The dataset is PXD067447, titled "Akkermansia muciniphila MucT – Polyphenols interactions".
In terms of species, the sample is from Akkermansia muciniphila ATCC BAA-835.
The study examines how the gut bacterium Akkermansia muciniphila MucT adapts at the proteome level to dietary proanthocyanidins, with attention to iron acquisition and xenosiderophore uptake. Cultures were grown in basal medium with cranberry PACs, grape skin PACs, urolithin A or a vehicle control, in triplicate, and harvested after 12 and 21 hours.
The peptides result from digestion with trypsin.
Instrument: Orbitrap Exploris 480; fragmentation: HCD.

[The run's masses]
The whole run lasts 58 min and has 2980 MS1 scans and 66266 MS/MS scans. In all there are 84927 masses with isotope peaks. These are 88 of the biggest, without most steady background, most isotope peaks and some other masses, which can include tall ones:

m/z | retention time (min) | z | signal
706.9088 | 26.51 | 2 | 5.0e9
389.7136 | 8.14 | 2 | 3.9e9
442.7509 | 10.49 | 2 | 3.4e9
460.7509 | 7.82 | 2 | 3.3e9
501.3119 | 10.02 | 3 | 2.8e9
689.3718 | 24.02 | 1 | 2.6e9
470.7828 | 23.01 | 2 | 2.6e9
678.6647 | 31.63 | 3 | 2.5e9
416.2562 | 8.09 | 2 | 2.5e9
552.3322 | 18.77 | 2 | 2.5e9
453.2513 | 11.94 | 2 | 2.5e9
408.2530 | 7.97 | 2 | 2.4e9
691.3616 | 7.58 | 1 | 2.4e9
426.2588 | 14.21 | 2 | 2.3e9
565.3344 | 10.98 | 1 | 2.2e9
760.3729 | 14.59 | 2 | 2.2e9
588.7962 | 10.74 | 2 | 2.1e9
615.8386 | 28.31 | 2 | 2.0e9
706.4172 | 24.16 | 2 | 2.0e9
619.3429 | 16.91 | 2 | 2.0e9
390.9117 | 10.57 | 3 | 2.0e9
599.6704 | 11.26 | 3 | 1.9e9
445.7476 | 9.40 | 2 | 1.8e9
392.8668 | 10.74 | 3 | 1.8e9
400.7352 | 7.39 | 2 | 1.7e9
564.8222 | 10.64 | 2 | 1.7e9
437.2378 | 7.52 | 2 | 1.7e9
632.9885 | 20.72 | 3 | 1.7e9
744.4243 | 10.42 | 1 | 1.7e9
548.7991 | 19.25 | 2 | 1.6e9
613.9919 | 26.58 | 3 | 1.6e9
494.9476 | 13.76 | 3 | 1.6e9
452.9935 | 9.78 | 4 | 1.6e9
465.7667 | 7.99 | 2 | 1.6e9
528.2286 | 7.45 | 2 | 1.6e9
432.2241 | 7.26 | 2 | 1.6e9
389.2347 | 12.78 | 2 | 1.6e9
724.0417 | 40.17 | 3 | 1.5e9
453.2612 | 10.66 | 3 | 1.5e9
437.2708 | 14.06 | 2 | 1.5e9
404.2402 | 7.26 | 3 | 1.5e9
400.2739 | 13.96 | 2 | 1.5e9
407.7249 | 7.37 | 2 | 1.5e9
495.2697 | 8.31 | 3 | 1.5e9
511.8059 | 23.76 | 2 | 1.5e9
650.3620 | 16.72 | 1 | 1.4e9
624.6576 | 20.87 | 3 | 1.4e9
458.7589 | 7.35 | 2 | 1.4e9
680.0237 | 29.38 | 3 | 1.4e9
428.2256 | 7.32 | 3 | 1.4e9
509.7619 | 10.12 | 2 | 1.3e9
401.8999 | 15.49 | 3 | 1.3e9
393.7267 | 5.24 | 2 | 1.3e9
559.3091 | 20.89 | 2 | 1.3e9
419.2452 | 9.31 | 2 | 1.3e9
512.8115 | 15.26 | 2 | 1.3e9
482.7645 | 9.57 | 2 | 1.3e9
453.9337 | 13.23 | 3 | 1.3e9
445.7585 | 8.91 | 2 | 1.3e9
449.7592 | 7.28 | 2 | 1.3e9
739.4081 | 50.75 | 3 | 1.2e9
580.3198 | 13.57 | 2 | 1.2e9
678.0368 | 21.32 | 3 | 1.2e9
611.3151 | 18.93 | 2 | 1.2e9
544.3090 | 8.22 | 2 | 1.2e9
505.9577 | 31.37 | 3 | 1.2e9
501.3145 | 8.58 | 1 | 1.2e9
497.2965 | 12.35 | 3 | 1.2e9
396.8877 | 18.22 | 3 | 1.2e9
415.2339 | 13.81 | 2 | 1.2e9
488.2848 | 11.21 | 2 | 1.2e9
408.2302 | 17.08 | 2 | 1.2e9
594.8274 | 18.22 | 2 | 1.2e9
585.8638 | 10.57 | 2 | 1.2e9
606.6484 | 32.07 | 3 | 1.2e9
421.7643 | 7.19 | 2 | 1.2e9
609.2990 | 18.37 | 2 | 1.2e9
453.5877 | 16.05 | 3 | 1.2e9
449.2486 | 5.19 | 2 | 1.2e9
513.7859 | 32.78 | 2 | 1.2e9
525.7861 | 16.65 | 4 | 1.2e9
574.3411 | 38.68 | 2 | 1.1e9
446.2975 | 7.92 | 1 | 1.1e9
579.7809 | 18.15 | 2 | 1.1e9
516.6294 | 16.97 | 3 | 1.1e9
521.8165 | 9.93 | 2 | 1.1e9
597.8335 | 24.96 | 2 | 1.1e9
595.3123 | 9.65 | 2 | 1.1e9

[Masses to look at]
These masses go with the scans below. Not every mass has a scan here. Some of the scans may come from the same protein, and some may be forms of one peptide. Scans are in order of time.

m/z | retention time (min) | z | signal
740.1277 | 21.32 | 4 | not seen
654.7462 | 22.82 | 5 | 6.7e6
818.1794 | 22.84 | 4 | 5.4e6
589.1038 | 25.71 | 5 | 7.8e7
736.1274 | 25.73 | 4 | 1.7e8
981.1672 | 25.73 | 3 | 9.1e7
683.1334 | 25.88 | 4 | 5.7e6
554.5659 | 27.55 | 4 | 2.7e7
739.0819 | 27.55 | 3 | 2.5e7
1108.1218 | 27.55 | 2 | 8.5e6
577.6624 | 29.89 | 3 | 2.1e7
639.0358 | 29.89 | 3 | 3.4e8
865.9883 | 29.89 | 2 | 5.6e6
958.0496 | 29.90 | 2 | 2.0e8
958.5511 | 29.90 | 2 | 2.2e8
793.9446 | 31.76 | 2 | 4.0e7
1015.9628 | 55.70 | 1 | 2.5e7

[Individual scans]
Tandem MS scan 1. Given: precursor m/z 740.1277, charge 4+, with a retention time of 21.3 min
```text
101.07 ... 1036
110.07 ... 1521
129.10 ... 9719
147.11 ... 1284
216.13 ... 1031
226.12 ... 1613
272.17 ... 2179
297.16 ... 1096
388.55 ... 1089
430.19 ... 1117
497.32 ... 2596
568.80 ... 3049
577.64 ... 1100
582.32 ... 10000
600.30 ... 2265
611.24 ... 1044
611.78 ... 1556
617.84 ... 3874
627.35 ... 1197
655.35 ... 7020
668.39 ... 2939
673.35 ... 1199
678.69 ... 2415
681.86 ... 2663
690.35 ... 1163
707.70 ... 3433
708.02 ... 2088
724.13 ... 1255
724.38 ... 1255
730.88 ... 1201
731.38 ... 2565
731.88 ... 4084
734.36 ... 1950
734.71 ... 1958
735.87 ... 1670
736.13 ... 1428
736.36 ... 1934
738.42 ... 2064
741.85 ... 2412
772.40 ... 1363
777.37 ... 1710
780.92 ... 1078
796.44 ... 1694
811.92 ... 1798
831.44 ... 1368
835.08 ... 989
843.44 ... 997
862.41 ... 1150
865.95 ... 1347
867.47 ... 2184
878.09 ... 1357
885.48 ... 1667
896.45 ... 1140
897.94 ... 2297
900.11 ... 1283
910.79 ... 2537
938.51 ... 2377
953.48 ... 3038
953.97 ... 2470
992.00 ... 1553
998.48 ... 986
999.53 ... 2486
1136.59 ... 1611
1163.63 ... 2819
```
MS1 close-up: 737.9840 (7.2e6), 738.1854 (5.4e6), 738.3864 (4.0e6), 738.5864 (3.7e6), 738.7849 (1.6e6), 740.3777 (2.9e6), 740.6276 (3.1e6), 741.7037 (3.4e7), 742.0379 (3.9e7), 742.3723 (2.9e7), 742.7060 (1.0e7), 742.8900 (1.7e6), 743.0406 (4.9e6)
Top candidate: DGKEAVSKDYEIM(ox)LQAPQAAQGNPKPR (confident)
Peak annotations: 272.17 y2, 497.32 y4, 668.39 y6, 796.44 y7, 867.47 y8, 938.51 y9, 1163.63 y11, 582.32 y11^2, 388.55 y11^3, 617.84 y12^2, 681.86 y13^2, 738.42 y14^2, 811.92 y15^2, 843.44 y23^3, 430.19 b4, 600.30 b6, 611.78 b11^2, 741.85 b13^2, 862.41 b15^2, 897.94 b16^2, 673.35 y13-17^2, 724.13 parent-64^4, 735.87 parent-17^4, 297.16 int QAP, 101.07 immonium Q, 724.38 parent-64^4 isotope, 736.13 parent-17^4 isotope

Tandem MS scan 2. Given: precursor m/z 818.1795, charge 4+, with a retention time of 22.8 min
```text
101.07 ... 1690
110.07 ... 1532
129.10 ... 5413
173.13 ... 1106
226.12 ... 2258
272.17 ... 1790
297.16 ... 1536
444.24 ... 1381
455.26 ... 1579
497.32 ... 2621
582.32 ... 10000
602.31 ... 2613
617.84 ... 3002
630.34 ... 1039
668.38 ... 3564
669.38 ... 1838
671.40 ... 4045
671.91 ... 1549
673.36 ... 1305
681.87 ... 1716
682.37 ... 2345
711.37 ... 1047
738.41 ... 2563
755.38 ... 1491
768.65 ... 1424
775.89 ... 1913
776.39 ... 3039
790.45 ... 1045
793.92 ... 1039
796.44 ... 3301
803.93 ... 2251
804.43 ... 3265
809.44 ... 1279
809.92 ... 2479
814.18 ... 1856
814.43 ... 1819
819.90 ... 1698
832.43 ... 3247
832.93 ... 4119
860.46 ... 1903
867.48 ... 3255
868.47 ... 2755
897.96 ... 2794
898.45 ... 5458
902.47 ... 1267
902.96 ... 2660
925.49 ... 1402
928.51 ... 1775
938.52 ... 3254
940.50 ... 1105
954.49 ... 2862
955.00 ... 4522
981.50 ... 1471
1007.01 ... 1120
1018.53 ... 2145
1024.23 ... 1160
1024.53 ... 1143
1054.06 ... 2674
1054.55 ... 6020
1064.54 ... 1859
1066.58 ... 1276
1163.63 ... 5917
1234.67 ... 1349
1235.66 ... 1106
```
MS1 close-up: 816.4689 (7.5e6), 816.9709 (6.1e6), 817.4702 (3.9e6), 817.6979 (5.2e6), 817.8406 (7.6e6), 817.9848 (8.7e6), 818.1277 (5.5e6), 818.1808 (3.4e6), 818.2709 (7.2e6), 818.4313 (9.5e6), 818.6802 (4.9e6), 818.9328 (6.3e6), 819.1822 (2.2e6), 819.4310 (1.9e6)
Relative to scan 1, the neutral mass is about 312.21 Da heavier. Recurring here: that scan's y7, y8, y9, y11, y11^2, y12^2, y13^2 and y14^2. Shifted by that mass, divided by the ion's charge: scan 1's b13^2 to 897.96 (b16^2 here), b15^2 to 1018.53 (b18^2 here).
Top candidate: VTKDGKEAVSKDYEIMLQAPQAAQGNPKPR (confident)
Peak annotations: 272.17 y2, 497.32 y4, 668.38 y6, 796.44 y7, 867.48 y8, 938.52 y9, 1066.58 y10, 1163.63 y11, 582.32 y11^2, 1234.67 y12, 617.84 y12^2, 681.87 y13^2, 738.41 y14^2, 803.93 y15^2, 860.46 y16^2, 814.43 y22^3, 444.24 b4, 928.51 b9, 711.37 b13^2, 775.89 b14^2, 832.43 b15^2, 897.96 b16^2, 954.49 b17^2, 1018.53 b18^2, 673.36 y13-17^2, 173.13 a2, 226.12 int PQ, 297.16 int QAP, 101.07 immonium Q, 682.37 y13^2 isotope, 776.39 b14^2 isotope, 804.43 y15^2 isotope, 832.93 b15^2 isotope, 898.45 b16^2 isotope, 955.00 b17^2 isotope

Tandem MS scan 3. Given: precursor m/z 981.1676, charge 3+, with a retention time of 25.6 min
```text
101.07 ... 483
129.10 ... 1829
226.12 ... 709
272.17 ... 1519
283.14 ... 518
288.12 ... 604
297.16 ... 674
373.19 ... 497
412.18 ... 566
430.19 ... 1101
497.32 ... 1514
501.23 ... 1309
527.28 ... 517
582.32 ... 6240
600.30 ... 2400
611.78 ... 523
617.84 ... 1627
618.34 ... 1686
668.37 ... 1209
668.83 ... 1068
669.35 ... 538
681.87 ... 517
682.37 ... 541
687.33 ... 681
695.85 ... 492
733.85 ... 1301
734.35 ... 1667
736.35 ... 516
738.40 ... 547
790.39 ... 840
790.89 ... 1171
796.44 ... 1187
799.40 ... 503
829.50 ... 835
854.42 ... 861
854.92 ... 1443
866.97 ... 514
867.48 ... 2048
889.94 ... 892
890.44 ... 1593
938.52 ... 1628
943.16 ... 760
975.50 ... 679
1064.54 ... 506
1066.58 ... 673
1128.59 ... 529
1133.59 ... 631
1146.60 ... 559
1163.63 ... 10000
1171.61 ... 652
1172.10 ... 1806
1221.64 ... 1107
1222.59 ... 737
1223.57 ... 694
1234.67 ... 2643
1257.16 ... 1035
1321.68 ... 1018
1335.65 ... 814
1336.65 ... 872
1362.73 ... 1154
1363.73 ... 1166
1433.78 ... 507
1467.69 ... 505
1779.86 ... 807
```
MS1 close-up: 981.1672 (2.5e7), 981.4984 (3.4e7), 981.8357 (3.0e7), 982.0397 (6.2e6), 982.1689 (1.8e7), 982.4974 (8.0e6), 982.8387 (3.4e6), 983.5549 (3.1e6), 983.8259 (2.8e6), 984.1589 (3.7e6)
Against scan 1, the neutral mass is about 16.00 Da lighter. Shared peaks include that scan's y7, y8, y9, y11, y11^2, y12^2, y13^2 and y14^2. Moved by the same mass, divided by the ion's charge: that scan's b13^2 to 733.85, b15^2 to 854.42, b16^2 to 889.94.
Top candidate: DGKEAVSKDYEIMLQAPQAAQGNPKPR (confident)
Peak annotations: 272.17 y2, 497.32 y4, 796.44 y7, 867.48 y8, 938.52 y9, 1066.58 y10, 1163.63 y11, 582.32 y11^2, 1234.67 y12, 617.84 y12^2, 1362.73 y13, 681.87 y13^2, 738.40 y14^2, 1171.61 y21^2, 430.19 b4, 501.23 b5, 600.30 b6, 687.33 b7, 611.78 b11^2, 1335.65 b12, 733.85 b13^2, 790.39 b14^2, 854.42 b15^2, 889.94 b16^2, 1146.60 y11-17, 283.14 b3-18, 412.18 b4-18, 975.50 parent-17^3, 226.12 int PQ, 297.16 int QAP, 373.19 int MLQ, 101.07 immonium Q, 618.34 y12^2 isotope, 682.37 y13^2 isotope, 734.35 b13^2 isotope, 790.89 b14^2 isotope, 854.92 b15^2 isotope, 890.44 b16^2 isotope, 1336.65 b12 isotope, 1363.73 y13 isotope

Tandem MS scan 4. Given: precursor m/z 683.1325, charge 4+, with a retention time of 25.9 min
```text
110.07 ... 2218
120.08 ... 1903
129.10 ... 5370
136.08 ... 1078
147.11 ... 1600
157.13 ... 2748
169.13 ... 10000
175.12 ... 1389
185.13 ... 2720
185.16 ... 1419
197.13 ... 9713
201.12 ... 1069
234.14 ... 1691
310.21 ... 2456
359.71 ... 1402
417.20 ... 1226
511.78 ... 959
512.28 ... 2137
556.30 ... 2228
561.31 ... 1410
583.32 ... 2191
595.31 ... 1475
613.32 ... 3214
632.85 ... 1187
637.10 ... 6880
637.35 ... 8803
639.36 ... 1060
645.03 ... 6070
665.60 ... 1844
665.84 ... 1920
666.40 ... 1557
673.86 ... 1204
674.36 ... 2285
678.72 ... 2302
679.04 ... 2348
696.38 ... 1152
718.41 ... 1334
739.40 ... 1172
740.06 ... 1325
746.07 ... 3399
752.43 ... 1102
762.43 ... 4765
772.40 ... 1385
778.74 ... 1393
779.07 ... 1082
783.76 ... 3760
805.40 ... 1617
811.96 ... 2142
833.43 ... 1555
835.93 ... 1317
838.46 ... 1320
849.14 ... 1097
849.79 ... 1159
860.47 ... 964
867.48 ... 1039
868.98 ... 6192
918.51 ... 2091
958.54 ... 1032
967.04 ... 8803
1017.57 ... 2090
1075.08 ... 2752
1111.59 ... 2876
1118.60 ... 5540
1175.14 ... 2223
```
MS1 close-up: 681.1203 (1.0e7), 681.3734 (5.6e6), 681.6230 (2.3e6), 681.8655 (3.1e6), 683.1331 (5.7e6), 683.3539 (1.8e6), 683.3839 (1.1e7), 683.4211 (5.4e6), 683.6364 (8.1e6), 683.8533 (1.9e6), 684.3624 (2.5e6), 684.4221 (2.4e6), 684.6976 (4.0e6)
Top candidate: IAPVISDTPVNVSFKVTKDGKEAVSK (confident)
Peak annotations: 147.11 y1, 234.14 y2, 718.41 y7, 359.71 y7^2, 833.43 y8, 762.43 y14^2, 811.96 y15^2, 868.98 y16^2, 918.51 y17^2, 967.04 y18^2, 645.03 y18^3, 1017.57 y19^2, 678.72 y19^3, 1075.08 y20^2, 1118.60 y21^2, 746.07 y21^3, 1175.14 y22^2, 783.76 y22^3, 849.14 y24^3, 637.10 y24^4, 185.13 b2, 129.10 y1-18, 860.47 y16-17^2, 958.54 y18-17^2, 157.13 a2, 169.13 int PV-28, 197.13 int PV, 201.12 int IS, 310.21 int PVI, 417.20 int ISDT, 512.28 int PVISD, 613.32 int PVISDT, 120.08 immonium F, 637.35 y24^4 isotope

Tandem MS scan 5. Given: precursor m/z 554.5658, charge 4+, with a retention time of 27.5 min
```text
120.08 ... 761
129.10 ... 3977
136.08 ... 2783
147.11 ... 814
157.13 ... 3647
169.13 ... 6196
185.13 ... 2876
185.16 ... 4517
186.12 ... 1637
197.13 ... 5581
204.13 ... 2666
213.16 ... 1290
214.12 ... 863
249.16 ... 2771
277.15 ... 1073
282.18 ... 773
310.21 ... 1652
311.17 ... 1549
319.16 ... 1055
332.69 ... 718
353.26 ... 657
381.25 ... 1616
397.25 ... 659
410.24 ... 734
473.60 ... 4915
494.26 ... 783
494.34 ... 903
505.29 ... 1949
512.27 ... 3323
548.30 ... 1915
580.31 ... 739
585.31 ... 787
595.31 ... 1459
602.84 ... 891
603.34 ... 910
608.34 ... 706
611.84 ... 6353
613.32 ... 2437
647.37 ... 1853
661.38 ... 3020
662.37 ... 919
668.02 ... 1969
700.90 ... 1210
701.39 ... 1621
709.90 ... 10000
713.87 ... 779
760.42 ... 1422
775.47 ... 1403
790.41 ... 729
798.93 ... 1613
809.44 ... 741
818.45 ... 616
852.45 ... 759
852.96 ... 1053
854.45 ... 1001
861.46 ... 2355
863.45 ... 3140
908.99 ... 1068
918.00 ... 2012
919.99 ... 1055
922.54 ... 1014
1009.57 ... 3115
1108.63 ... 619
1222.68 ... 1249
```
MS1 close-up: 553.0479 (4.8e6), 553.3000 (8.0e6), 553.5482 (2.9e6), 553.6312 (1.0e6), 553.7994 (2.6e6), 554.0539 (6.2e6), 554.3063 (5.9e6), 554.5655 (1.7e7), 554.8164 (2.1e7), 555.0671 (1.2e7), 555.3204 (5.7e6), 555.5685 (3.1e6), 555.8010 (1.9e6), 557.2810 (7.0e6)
Relative to scan 4, the neutral mass is about 514.27 Da lighter. Recurring here: scan 4's b2 and y1. Moved by the same mass, divided by the ion's charge: that scan's y8 to 319.16 (y3 here), y14^2 to 505.29 (y9^2 here), y16^2 to 611.84 (y11^2 here), y17^2 to 661.38 (y12^2 here), y18^2 to 709.90 (y13^2 here).
Top candidate: IAPVISDTPVNVSFKVTKDGK (confident)
Peak annotations: 147.11 y1, 204.13 y2, 319.16 y3, 548.30 y5, 647.37 y6, 775.47 y7, 922.54 y8, 1009.57 y9, 505.29 y9^2, 1222.68 y11, 611.84 y11^2, 661.38 y12^2, 709.90 y13^2, 473.60 y13^3, 760.42 y14^2, 861.46 y16^2, 918.00 y17^2, 701.39 y20^3, 185.13 b2, 282.18 b3, 381.25 b4, 494.34 b5, 129.10 y1-18, 186.12 y2-18, 602.84 y11-18^2, 700.90 y13-18^2, 852.45 y16-18^2, 908.99 y17-18^2, 157.13 a2, 353.26 a4, 169.13 int PV-28, 185.16 int VI-28, 197.13 int PV, 213.16 int VI, 214.12 int VN, 310.21 int PVI, 311.17 int PVN, 397.25 int PVIS, 410.24 int PVNV, 512.27 int PVISD, 613.32 int PVISDT, 120.08 immonium F, 603.34 y11-18^2 isotope, 852.96 y16-18^2 isotope

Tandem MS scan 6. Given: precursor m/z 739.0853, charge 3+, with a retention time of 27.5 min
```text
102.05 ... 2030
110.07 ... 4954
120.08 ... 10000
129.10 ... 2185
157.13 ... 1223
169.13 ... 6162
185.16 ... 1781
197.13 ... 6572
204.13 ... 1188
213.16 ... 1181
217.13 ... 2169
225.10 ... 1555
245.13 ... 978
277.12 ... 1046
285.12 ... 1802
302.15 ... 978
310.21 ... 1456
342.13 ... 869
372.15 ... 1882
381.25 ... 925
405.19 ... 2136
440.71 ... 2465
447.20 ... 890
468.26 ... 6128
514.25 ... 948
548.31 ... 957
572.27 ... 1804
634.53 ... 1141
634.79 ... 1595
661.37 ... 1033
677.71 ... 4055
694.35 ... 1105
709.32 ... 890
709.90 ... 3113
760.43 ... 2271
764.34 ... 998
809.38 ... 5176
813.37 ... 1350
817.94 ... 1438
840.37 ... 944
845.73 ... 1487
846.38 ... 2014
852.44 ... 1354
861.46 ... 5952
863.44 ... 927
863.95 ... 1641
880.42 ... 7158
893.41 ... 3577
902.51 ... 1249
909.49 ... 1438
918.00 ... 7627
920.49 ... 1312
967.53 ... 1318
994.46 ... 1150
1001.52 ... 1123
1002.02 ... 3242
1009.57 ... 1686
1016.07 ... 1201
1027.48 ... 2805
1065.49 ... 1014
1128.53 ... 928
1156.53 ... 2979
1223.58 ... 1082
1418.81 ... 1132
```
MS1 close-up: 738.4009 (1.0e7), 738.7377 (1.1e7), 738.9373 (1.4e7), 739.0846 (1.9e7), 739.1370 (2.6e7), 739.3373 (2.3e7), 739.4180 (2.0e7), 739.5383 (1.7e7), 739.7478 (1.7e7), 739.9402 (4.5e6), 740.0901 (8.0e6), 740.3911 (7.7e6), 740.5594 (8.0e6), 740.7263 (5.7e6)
Same neutral mass as scan 5, at another charge and at about the same time. The peaks in common include scan 5's b4, y2, y5, y9, y13^2, y14^2, y16^2 and y17^2.
Top candidate: IAPVISDTPVNVSFKVTKDGK (confident)
Peak annotations: 204.13 y2, 548.31 y5, 1009.57 y9, 1418.81 y13, 709.90 y13^2, 760.43 y14^2, 817.94 y15^2, 861.46 y16^2, 918.00 y17^2, 967.53 y18^2, 677.71 y19^3, 381.25 b4, 129.10 y1-18, 909.49 y17-17^2, 157.13 a2, 310.21 int PVI, 120.08 immonium F
Probably co-isolated: RPVDPEDAFEPFGWEKNNDSHSAATPSHSISHE (5+), giving 285.12 y2, 372.15 y3, 468.26 b4, 572.27 y5, 694.35 b6, 809.38 b7, 880.42 b8, 893.41 y8, 994.46 y9, 1027.48 b9, 1065.49 y10, 1156.53 b10

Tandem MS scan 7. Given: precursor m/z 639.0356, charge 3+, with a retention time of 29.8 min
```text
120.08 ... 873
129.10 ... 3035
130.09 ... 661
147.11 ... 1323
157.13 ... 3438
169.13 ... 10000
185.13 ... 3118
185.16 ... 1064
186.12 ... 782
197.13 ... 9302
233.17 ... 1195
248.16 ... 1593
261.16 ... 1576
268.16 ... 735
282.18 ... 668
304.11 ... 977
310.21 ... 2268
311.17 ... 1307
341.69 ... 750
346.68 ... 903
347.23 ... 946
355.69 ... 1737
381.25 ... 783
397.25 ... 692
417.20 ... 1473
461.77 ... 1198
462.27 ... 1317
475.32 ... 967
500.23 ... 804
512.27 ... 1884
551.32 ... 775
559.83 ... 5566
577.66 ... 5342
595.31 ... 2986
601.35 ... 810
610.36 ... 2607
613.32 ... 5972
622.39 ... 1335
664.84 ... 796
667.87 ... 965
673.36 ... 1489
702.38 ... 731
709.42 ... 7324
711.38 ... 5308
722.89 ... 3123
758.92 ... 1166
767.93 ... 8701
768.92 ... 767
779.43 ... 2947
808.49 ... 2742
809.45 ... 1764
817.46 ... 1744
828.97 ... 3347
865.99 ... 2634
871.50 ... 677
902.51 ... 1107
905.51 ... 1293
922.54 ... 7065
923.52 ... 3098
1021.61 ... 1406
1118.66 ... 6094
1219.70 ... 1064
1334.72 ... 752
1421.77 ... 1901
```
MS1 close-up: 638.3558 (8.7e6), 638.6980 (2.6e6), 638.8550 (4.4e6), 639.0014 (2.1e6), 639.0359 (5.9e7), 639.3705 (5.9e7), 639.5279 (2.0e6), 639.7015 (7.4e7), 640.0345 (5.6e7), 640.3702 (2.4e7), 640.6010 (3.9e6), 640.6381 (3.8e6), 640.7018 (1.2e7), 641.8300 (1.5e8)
Compared with scan 6, this peptide measures about 300.15 Da lighter. Recurring here: scan 6's b4. Moved by the same mass, divided by the ion's charge: scan 6's y5 to 248.16 (y2 here), y9 to 709.42 (y6 here), y13 to 1118.66 (y10 here), y13^2 to 559.83 (y10^2 here), y14^2 to 610.36 (y11^2 here).
Top candidate: IAPVISDTPVNVSFKVTK (confident)
Peak annotations: 147.11 y1, 248.16 y2, 347.23 y3, 475.32 y4, 622.39 y5, 709.42 y6, 808.49 y7, 922.54 y8, 461.77 y8^2, 1021.61 y9, 1118.66 y10, 559.83 y10^2, 1219.70 y11, 610.36 y11^2, 1334.72 y12, 667.87 y12^2, 1421.77 y13, 711.38 y13^2, 767.93 y14^2, 817.46 y15^2, 865.99 y16^2, 577.66 y16^3, 185.13 b2, 282.18 b3, 381.25 b4, 129.10 y1-18, 130.09 y1-17, 905.51 y8-17, 551.32 y10-17^2, 601.35 y11-18^2, 702.38 y13-18^2, 758.92 y14-18^2, 779.43 b8-18, 157.13 a2, 169.13 int PV-28, 197.13 int PV, 268.16 int APV, 304.11 int SDT, 310.21 int PVI, 311.17 int PVN, 397.25 int PVIS, 417.20 int ISDT, 462.27 int VSFK, 512.27 int PVISD, 613.32 int PVISDT, 120.08 immonium F

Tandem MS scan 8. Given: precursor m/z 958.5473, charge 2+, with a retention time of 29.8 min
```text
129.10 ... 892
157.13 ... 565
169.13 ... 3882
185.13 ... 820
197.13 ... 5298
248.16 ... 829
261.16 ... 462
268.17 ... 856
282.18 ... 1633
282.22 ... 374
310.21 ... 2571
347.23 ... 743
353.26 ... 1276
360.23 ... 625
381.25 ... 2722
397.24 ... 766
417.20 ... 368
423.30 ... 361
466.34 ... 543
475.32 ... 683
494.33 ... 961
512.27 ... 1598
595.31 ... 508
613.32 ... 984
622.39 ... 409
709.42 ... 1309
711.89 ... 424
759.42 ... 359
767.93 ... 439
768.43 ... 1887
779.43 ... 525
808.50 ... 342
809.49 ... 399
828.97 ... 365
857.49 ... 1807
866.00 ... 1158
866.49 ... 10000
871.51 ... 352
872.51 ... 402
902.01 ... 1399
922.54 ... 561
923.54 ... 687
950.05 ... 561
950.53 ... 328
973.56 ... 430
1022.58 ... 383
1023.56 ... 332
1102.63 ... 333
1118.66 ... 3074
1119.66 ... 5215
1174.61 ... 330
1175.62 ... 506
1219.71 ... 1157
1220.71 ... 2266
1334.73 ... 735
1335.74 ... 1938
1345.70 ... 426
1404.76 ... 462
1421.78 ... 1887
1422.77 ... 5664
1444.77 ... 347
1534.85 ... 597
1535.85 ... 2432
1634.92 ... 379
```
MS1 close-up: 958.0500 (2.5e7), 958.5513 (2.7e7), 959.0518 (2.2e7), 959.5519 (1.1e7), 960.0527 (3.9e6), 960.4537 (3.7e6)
Against scan 7, this peptide measures about 1.00 Da heavier. Shared peaks include that scan's b3, b4, y2, y3, y4, y5, y6 and y7. Shifted by that mass: that scan's y8 to 923.54, y9 to 1022.58, y10 to 1119.66, y11 to 1220.71, y12 to 1335.74.
Top candidate: IAPVISDTPVN(deam)VSFKVTK (fairly confident)
Peak annotations: 248.16 y2, 347.23 y3, 475.32 y4, 622.39 y5, 709.42 y6, 808.50 y7, 923.54 y8, 1022.58 y9, 1119.66 y10, 1220.71 y11, 1335.74 y12, 1422.77 y13, 711.89 y13^2, 1535.85 y14, 768.43 y14^2, 1634.92 y15, 866.49 y16^2, 902.01 y17^2, 185.13 b2, 282.18 b3, 381.25 b4, 494.33 b5, 129.10 y1-18, 1102.63 y10-17, 1404.76 y13-18, 759.42 y14-18^2, 857.49 y16-18^2, 779.43 b8-18, 157.13 a2, 353.26 a4, 466.34 a5, 950.05 parent-17^2, 169.13 int PV-28, 197.13 int PV, 268.17 int APV, 310.21 int PVI, 397.24 int PVIS, 417.20 int ISDT, 512.27 int PVISD

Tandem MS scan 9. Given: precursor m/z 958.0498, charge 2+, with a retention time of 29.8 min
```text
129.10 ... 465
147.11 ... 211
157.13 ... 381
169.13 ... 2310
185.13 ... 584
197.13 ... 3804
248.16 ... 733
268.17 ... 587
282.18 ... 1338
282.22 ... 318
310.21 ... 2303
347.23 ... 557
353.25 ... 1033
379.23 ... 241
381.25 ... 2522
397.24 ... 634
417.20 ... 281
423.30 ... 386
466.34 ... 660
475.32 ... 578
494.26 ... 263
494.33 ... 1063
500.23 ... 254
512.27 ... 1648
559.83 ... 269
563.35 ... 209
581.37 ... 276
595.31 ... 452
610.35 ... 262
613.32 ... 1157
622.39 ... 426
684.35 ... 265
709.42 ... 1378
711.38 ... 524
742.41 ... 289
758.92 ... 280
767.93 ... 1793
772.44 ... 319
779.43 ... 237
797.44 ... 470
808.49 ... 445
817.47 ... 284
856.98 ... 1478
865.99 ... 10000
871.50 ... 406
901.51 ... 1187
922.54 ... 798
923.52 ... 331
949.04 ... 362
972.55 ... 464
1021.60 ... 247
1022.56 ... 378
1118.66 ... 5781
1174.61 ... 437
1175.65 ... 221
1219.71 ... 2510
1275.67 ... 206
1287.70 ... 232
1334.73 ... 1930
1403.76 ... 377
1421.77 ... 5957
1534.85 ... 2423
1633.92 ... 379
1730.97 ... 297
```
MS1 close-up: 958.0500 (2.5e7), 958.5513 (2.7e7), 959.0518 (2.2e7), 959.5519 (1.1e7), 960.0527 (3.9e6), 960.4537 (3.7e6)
Same neutral mass as scan 7, in a different charge state and at about the same time. Shared peaks include that scan's y11, y11^2, y12, y13, y13^2, y14^2, y15^2 and y16^2.
Top candidate: IAPVISDTPVNVSFKVTK (confident)
Peak annotations: 147.11 y1, 248.16 y2, 347.23 y3, 475.32 y4, 622.39 y5, 709.42 y6, 808.49 y7, 922.54 y8, 1021.60 y9, 1118.66 y10, 559.83 y10^2, 1219.71 y11, 610.35 y11^2, 1334.73 y12, 1421.77 y13, 711.38 y13^2, 1534.85 y14, 767.93 y14^2, 1633.92 y15, 817.47 y15^2, 1730.97 y16, 865.99 y16^2, 901.51 y17^2, 185.13 b2, 282.18 b3, 381.25 b4, 494.33 b5, 581.37 b6, 797.44 b8, 129.10 y1-18, 1403.76 y13-18, 758.92 y14-18^2, 856.98 y16-18^2, 779.43 b8-18, 157.13 a2, 353.25 a4, 466.34 a5, 949.04 parent-18^2, 169.13 int PV-28, 197.13 int PV, 268.17 int APV, 310.21 int PVI, 397.24 int PVIS, 417.20 int ISDT, 512.27 int PVISD, 613.32 int PVISDT

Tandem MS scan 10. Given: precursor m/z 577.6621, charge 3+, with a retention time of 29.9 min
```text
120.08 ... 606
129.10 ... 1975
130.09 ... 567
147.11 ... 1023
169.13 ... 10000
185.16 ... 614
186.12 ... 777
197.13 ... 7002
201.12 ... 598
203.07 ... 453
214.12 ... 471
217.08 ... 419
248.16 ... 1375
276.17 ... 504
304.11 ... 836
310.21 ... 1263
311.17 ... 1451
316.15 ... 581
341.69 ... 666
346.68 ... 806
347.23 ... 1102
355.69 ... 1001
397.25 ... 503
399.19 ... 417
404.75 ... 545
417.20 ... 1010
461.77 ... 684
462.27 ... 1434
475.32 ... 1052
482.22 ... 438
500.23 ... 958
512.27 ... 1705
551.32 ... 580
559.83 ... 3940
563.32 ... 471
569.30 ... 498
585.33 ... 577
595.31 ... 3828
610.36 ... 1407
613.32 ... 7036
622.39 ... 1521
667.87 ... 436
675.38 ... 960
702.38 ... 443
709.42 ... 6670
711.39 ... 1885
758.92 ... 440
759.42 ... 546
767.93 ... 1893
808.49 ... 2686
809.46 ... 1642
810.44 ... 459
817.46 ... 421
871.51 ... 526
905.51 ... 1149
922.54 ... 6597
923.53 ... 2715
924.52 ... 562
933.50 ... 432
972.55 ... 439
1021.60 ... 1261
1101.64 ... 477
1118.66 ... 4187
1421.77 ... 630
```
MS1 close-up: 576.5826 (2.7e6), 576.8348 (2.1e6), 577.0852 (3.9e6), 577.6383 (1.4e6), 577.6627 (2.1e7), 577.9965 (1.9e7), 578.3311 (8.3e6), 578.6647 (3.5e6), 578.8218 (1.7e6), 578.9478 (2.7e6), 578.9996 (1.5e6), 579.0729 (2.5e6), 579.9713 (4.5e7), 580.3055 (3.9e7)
Against scan 7, the neutral mass is about 184.12 Da lighter. The two peak together, so the shorter may have broken off the longer in the ion source. Shared peaks include scan 7's y10, y10^2, y11^2, y12^2, y13, y13^2, y14^2 and y15^2. Moved by the same mass: that scan's b4 to 197.13 (b2 here).
Top candidate: PVISDTPVNVSFKVTK (confident)
Peak annotations: 147.11 y1, 248.16 y2, 347.23 y3, 475.32 y4, 622.39 y5, 709.42 y6, 808.49 y7, 404.75 y7^2, 922.54 y8, 461.77 y8^2, 1021.60 y9, 1118.66 y10, 559.83 y10^2, 610.36 y11^2, 667.87 y12^2, 1421.77 y13, 711.39 y13^2, 767.93 y14^2, 817.46 y15^2, 197.13 b2, 310.21 b3, 397.25 b4, 512.27 b5, 613.32 b6, 129.10 y1-18, 130.09 y1-17, 905.51 y8-17, 1101.64 y10-17, 551.32 y10-17^2, 702.38 y13-18^2, 758.92 y14-18^2, 759.42 y14-17^2, 595.31 b6-18, 169.13 a2, 585.33 a6, 186.12 int VN-28, 201.12 int IS, 203.07 int SD, 214.12 int VN, 217.08 int DT, 276.17 int FK, 304.11 int SDT, 311.17 int PVN, 316.15 int ISD, 417.20 int ISDT, 462.27 int VSFK, 120.08 immonium F

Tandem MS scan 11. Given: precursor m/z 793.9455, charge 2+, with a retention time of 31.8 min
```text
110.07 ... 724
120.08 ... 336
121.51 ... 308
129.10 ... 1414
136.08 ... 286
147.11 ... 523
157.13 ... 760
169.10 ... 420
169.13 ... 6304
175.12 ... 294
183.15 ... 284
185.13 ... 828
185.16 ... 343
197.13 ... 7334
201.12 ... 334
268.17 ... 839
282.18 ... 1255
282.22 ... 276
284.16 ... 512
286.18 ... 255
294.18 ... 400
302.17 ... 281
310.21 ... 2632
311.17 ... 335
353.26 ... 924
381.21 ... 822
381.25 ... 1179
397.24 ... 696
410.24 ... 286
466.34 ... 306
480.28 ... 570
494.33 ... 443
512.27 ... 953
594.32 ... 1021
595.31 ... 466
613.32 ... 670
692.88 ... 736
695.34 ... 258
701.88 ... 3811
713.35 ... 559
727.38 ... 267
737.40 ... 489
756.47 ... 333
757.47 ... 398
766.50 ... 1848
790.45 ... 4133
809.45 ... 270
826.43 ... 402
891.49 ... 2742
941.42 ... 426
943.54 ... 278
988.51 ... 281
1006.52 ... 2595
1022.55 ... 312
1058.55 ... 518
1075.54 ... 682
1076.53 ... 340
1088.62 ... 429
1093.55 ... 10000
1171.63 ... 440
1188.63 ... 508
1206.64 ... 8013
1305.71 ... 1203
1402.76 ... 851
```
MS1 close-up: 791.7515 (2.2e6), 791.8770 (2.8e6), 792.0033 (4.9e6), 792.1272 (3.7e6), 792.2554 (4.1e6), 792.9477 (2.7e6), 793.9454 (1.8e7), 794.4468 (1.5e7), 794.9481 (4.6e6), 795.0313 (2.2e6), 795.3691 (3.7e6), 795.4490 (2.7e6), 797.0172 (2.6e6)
Relative to scan 7, this peptide measures about 328.21 Da lighter. Recurring here: that scan's b2, b3, b4 and y1. Shifted by that mass: that scan's y5 to 294.18 (y2 here), y7 to 480.28 (y4 here), y8 to 594.32 (y5 here), y10 to 790.45 (y7 here), y11 to 891.49 (y8 here).
Top candidate: IAPVISDTPVNVSFK (confident)
Peak annotations: 147.11 y1, 294.18 y2, 480.28 y4, 594.32 y5, 790.45 y7, 891.49 y8, 1006.52 y9, 1093.55 y10, 1206.64 y11, 1305.71 y12, 1402.76 y13, 701.88 y13^2, 737.40 y14^2, 185.13 b2, 282.18 b3, 381.25 b4, 494.33 b5, 129.10 y1-18, 988.51 y9-18, 1075.54 y10-18, 1076.53 y10-17, 1188.63 y11-18, 595.31 y11-17^2, 692.88 y13-18^2, 157.13 a2, 353.26 a4, 466.34 a5, 169.10 int AP, 169.13 int PV-28, 197.13 int PV, 201.12 int IS, 268.17 int APV, 310.21 int PVI, 311.17 int PVN, 397.24 int PVIS, 410.24 int PVNV, 512.27 int PVISD, 613.32 int PVISDT, 120.08 immonium F

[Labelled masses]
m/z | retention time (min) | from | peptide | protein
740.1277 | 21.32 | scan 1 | DGKEAVSKDYEIM(ox)LQAPQAAQGNPKPR | Amuc_2136
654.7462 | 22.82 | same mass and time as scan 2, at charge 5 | VTKDGKEAVSKDYEIMLQAPQAAQGNPKPR | Amuc_2136
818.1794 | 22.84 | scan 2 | VTKDGKEAVSKDYEIMLQAPQAAQGNPKPR | Amuc_2136
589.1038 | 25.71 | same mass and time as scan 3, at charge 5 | DGKEAVSKDYEIMLQAPQAAQGNPKPR | Amuc_2136
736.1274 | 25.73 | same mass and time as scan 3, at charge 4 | DGKEAVSKDYEIMLQAPQAAQGNPKPR | Amuc_2136
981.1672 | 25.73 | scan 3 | DGKEAVSKDYEIMLQAPQAAQGNPKPR | Amuc_2136
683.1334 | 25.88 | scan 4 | IAPVISDTPVNVSFKVTKDGKEAVSK | Amuc_2136
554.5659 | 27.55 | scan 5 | IAPVISDTPVNVSFKVTKDGK | Amuc_2136
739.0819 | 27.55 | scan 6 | IAPVISDTPVNVSFKVTKDGK | Amuc_2136
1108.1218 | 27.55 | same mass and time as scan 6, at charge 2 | IAPVISDTPVNVSFKVTKDGK | Amuc_2136
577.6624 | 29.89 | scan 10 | PVISDTPVNVSFKVTK | Amuc_2136
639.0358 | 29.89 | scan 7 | IAPVISDTPVNVSFKVTK | Amuc_2136
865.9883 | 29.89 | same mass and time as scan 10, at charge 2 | PVISDTPVNVSFKVTK | Amuc_2136
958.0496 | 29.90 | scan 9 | IAPVISDTPVNVSFKVTK | Amuc_2136
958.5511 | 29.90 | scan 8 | IAPVISDTPVN(deam)VSFKVTK | Amuc_2136
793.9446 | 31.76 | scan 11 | IAPVISDTPVNVSFK | Amuc_2136
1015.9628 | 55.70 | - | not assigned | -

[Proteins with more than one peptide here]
- Scans 1, 2, 3, 4, 5, 6, 7, 8, 9, 10 and 11: 7 peptides of Beta-hexosaminidase Amuc_2136 (Amuc_2136, B2UPR7). These scans cover residues 68-112 of its 756 residues.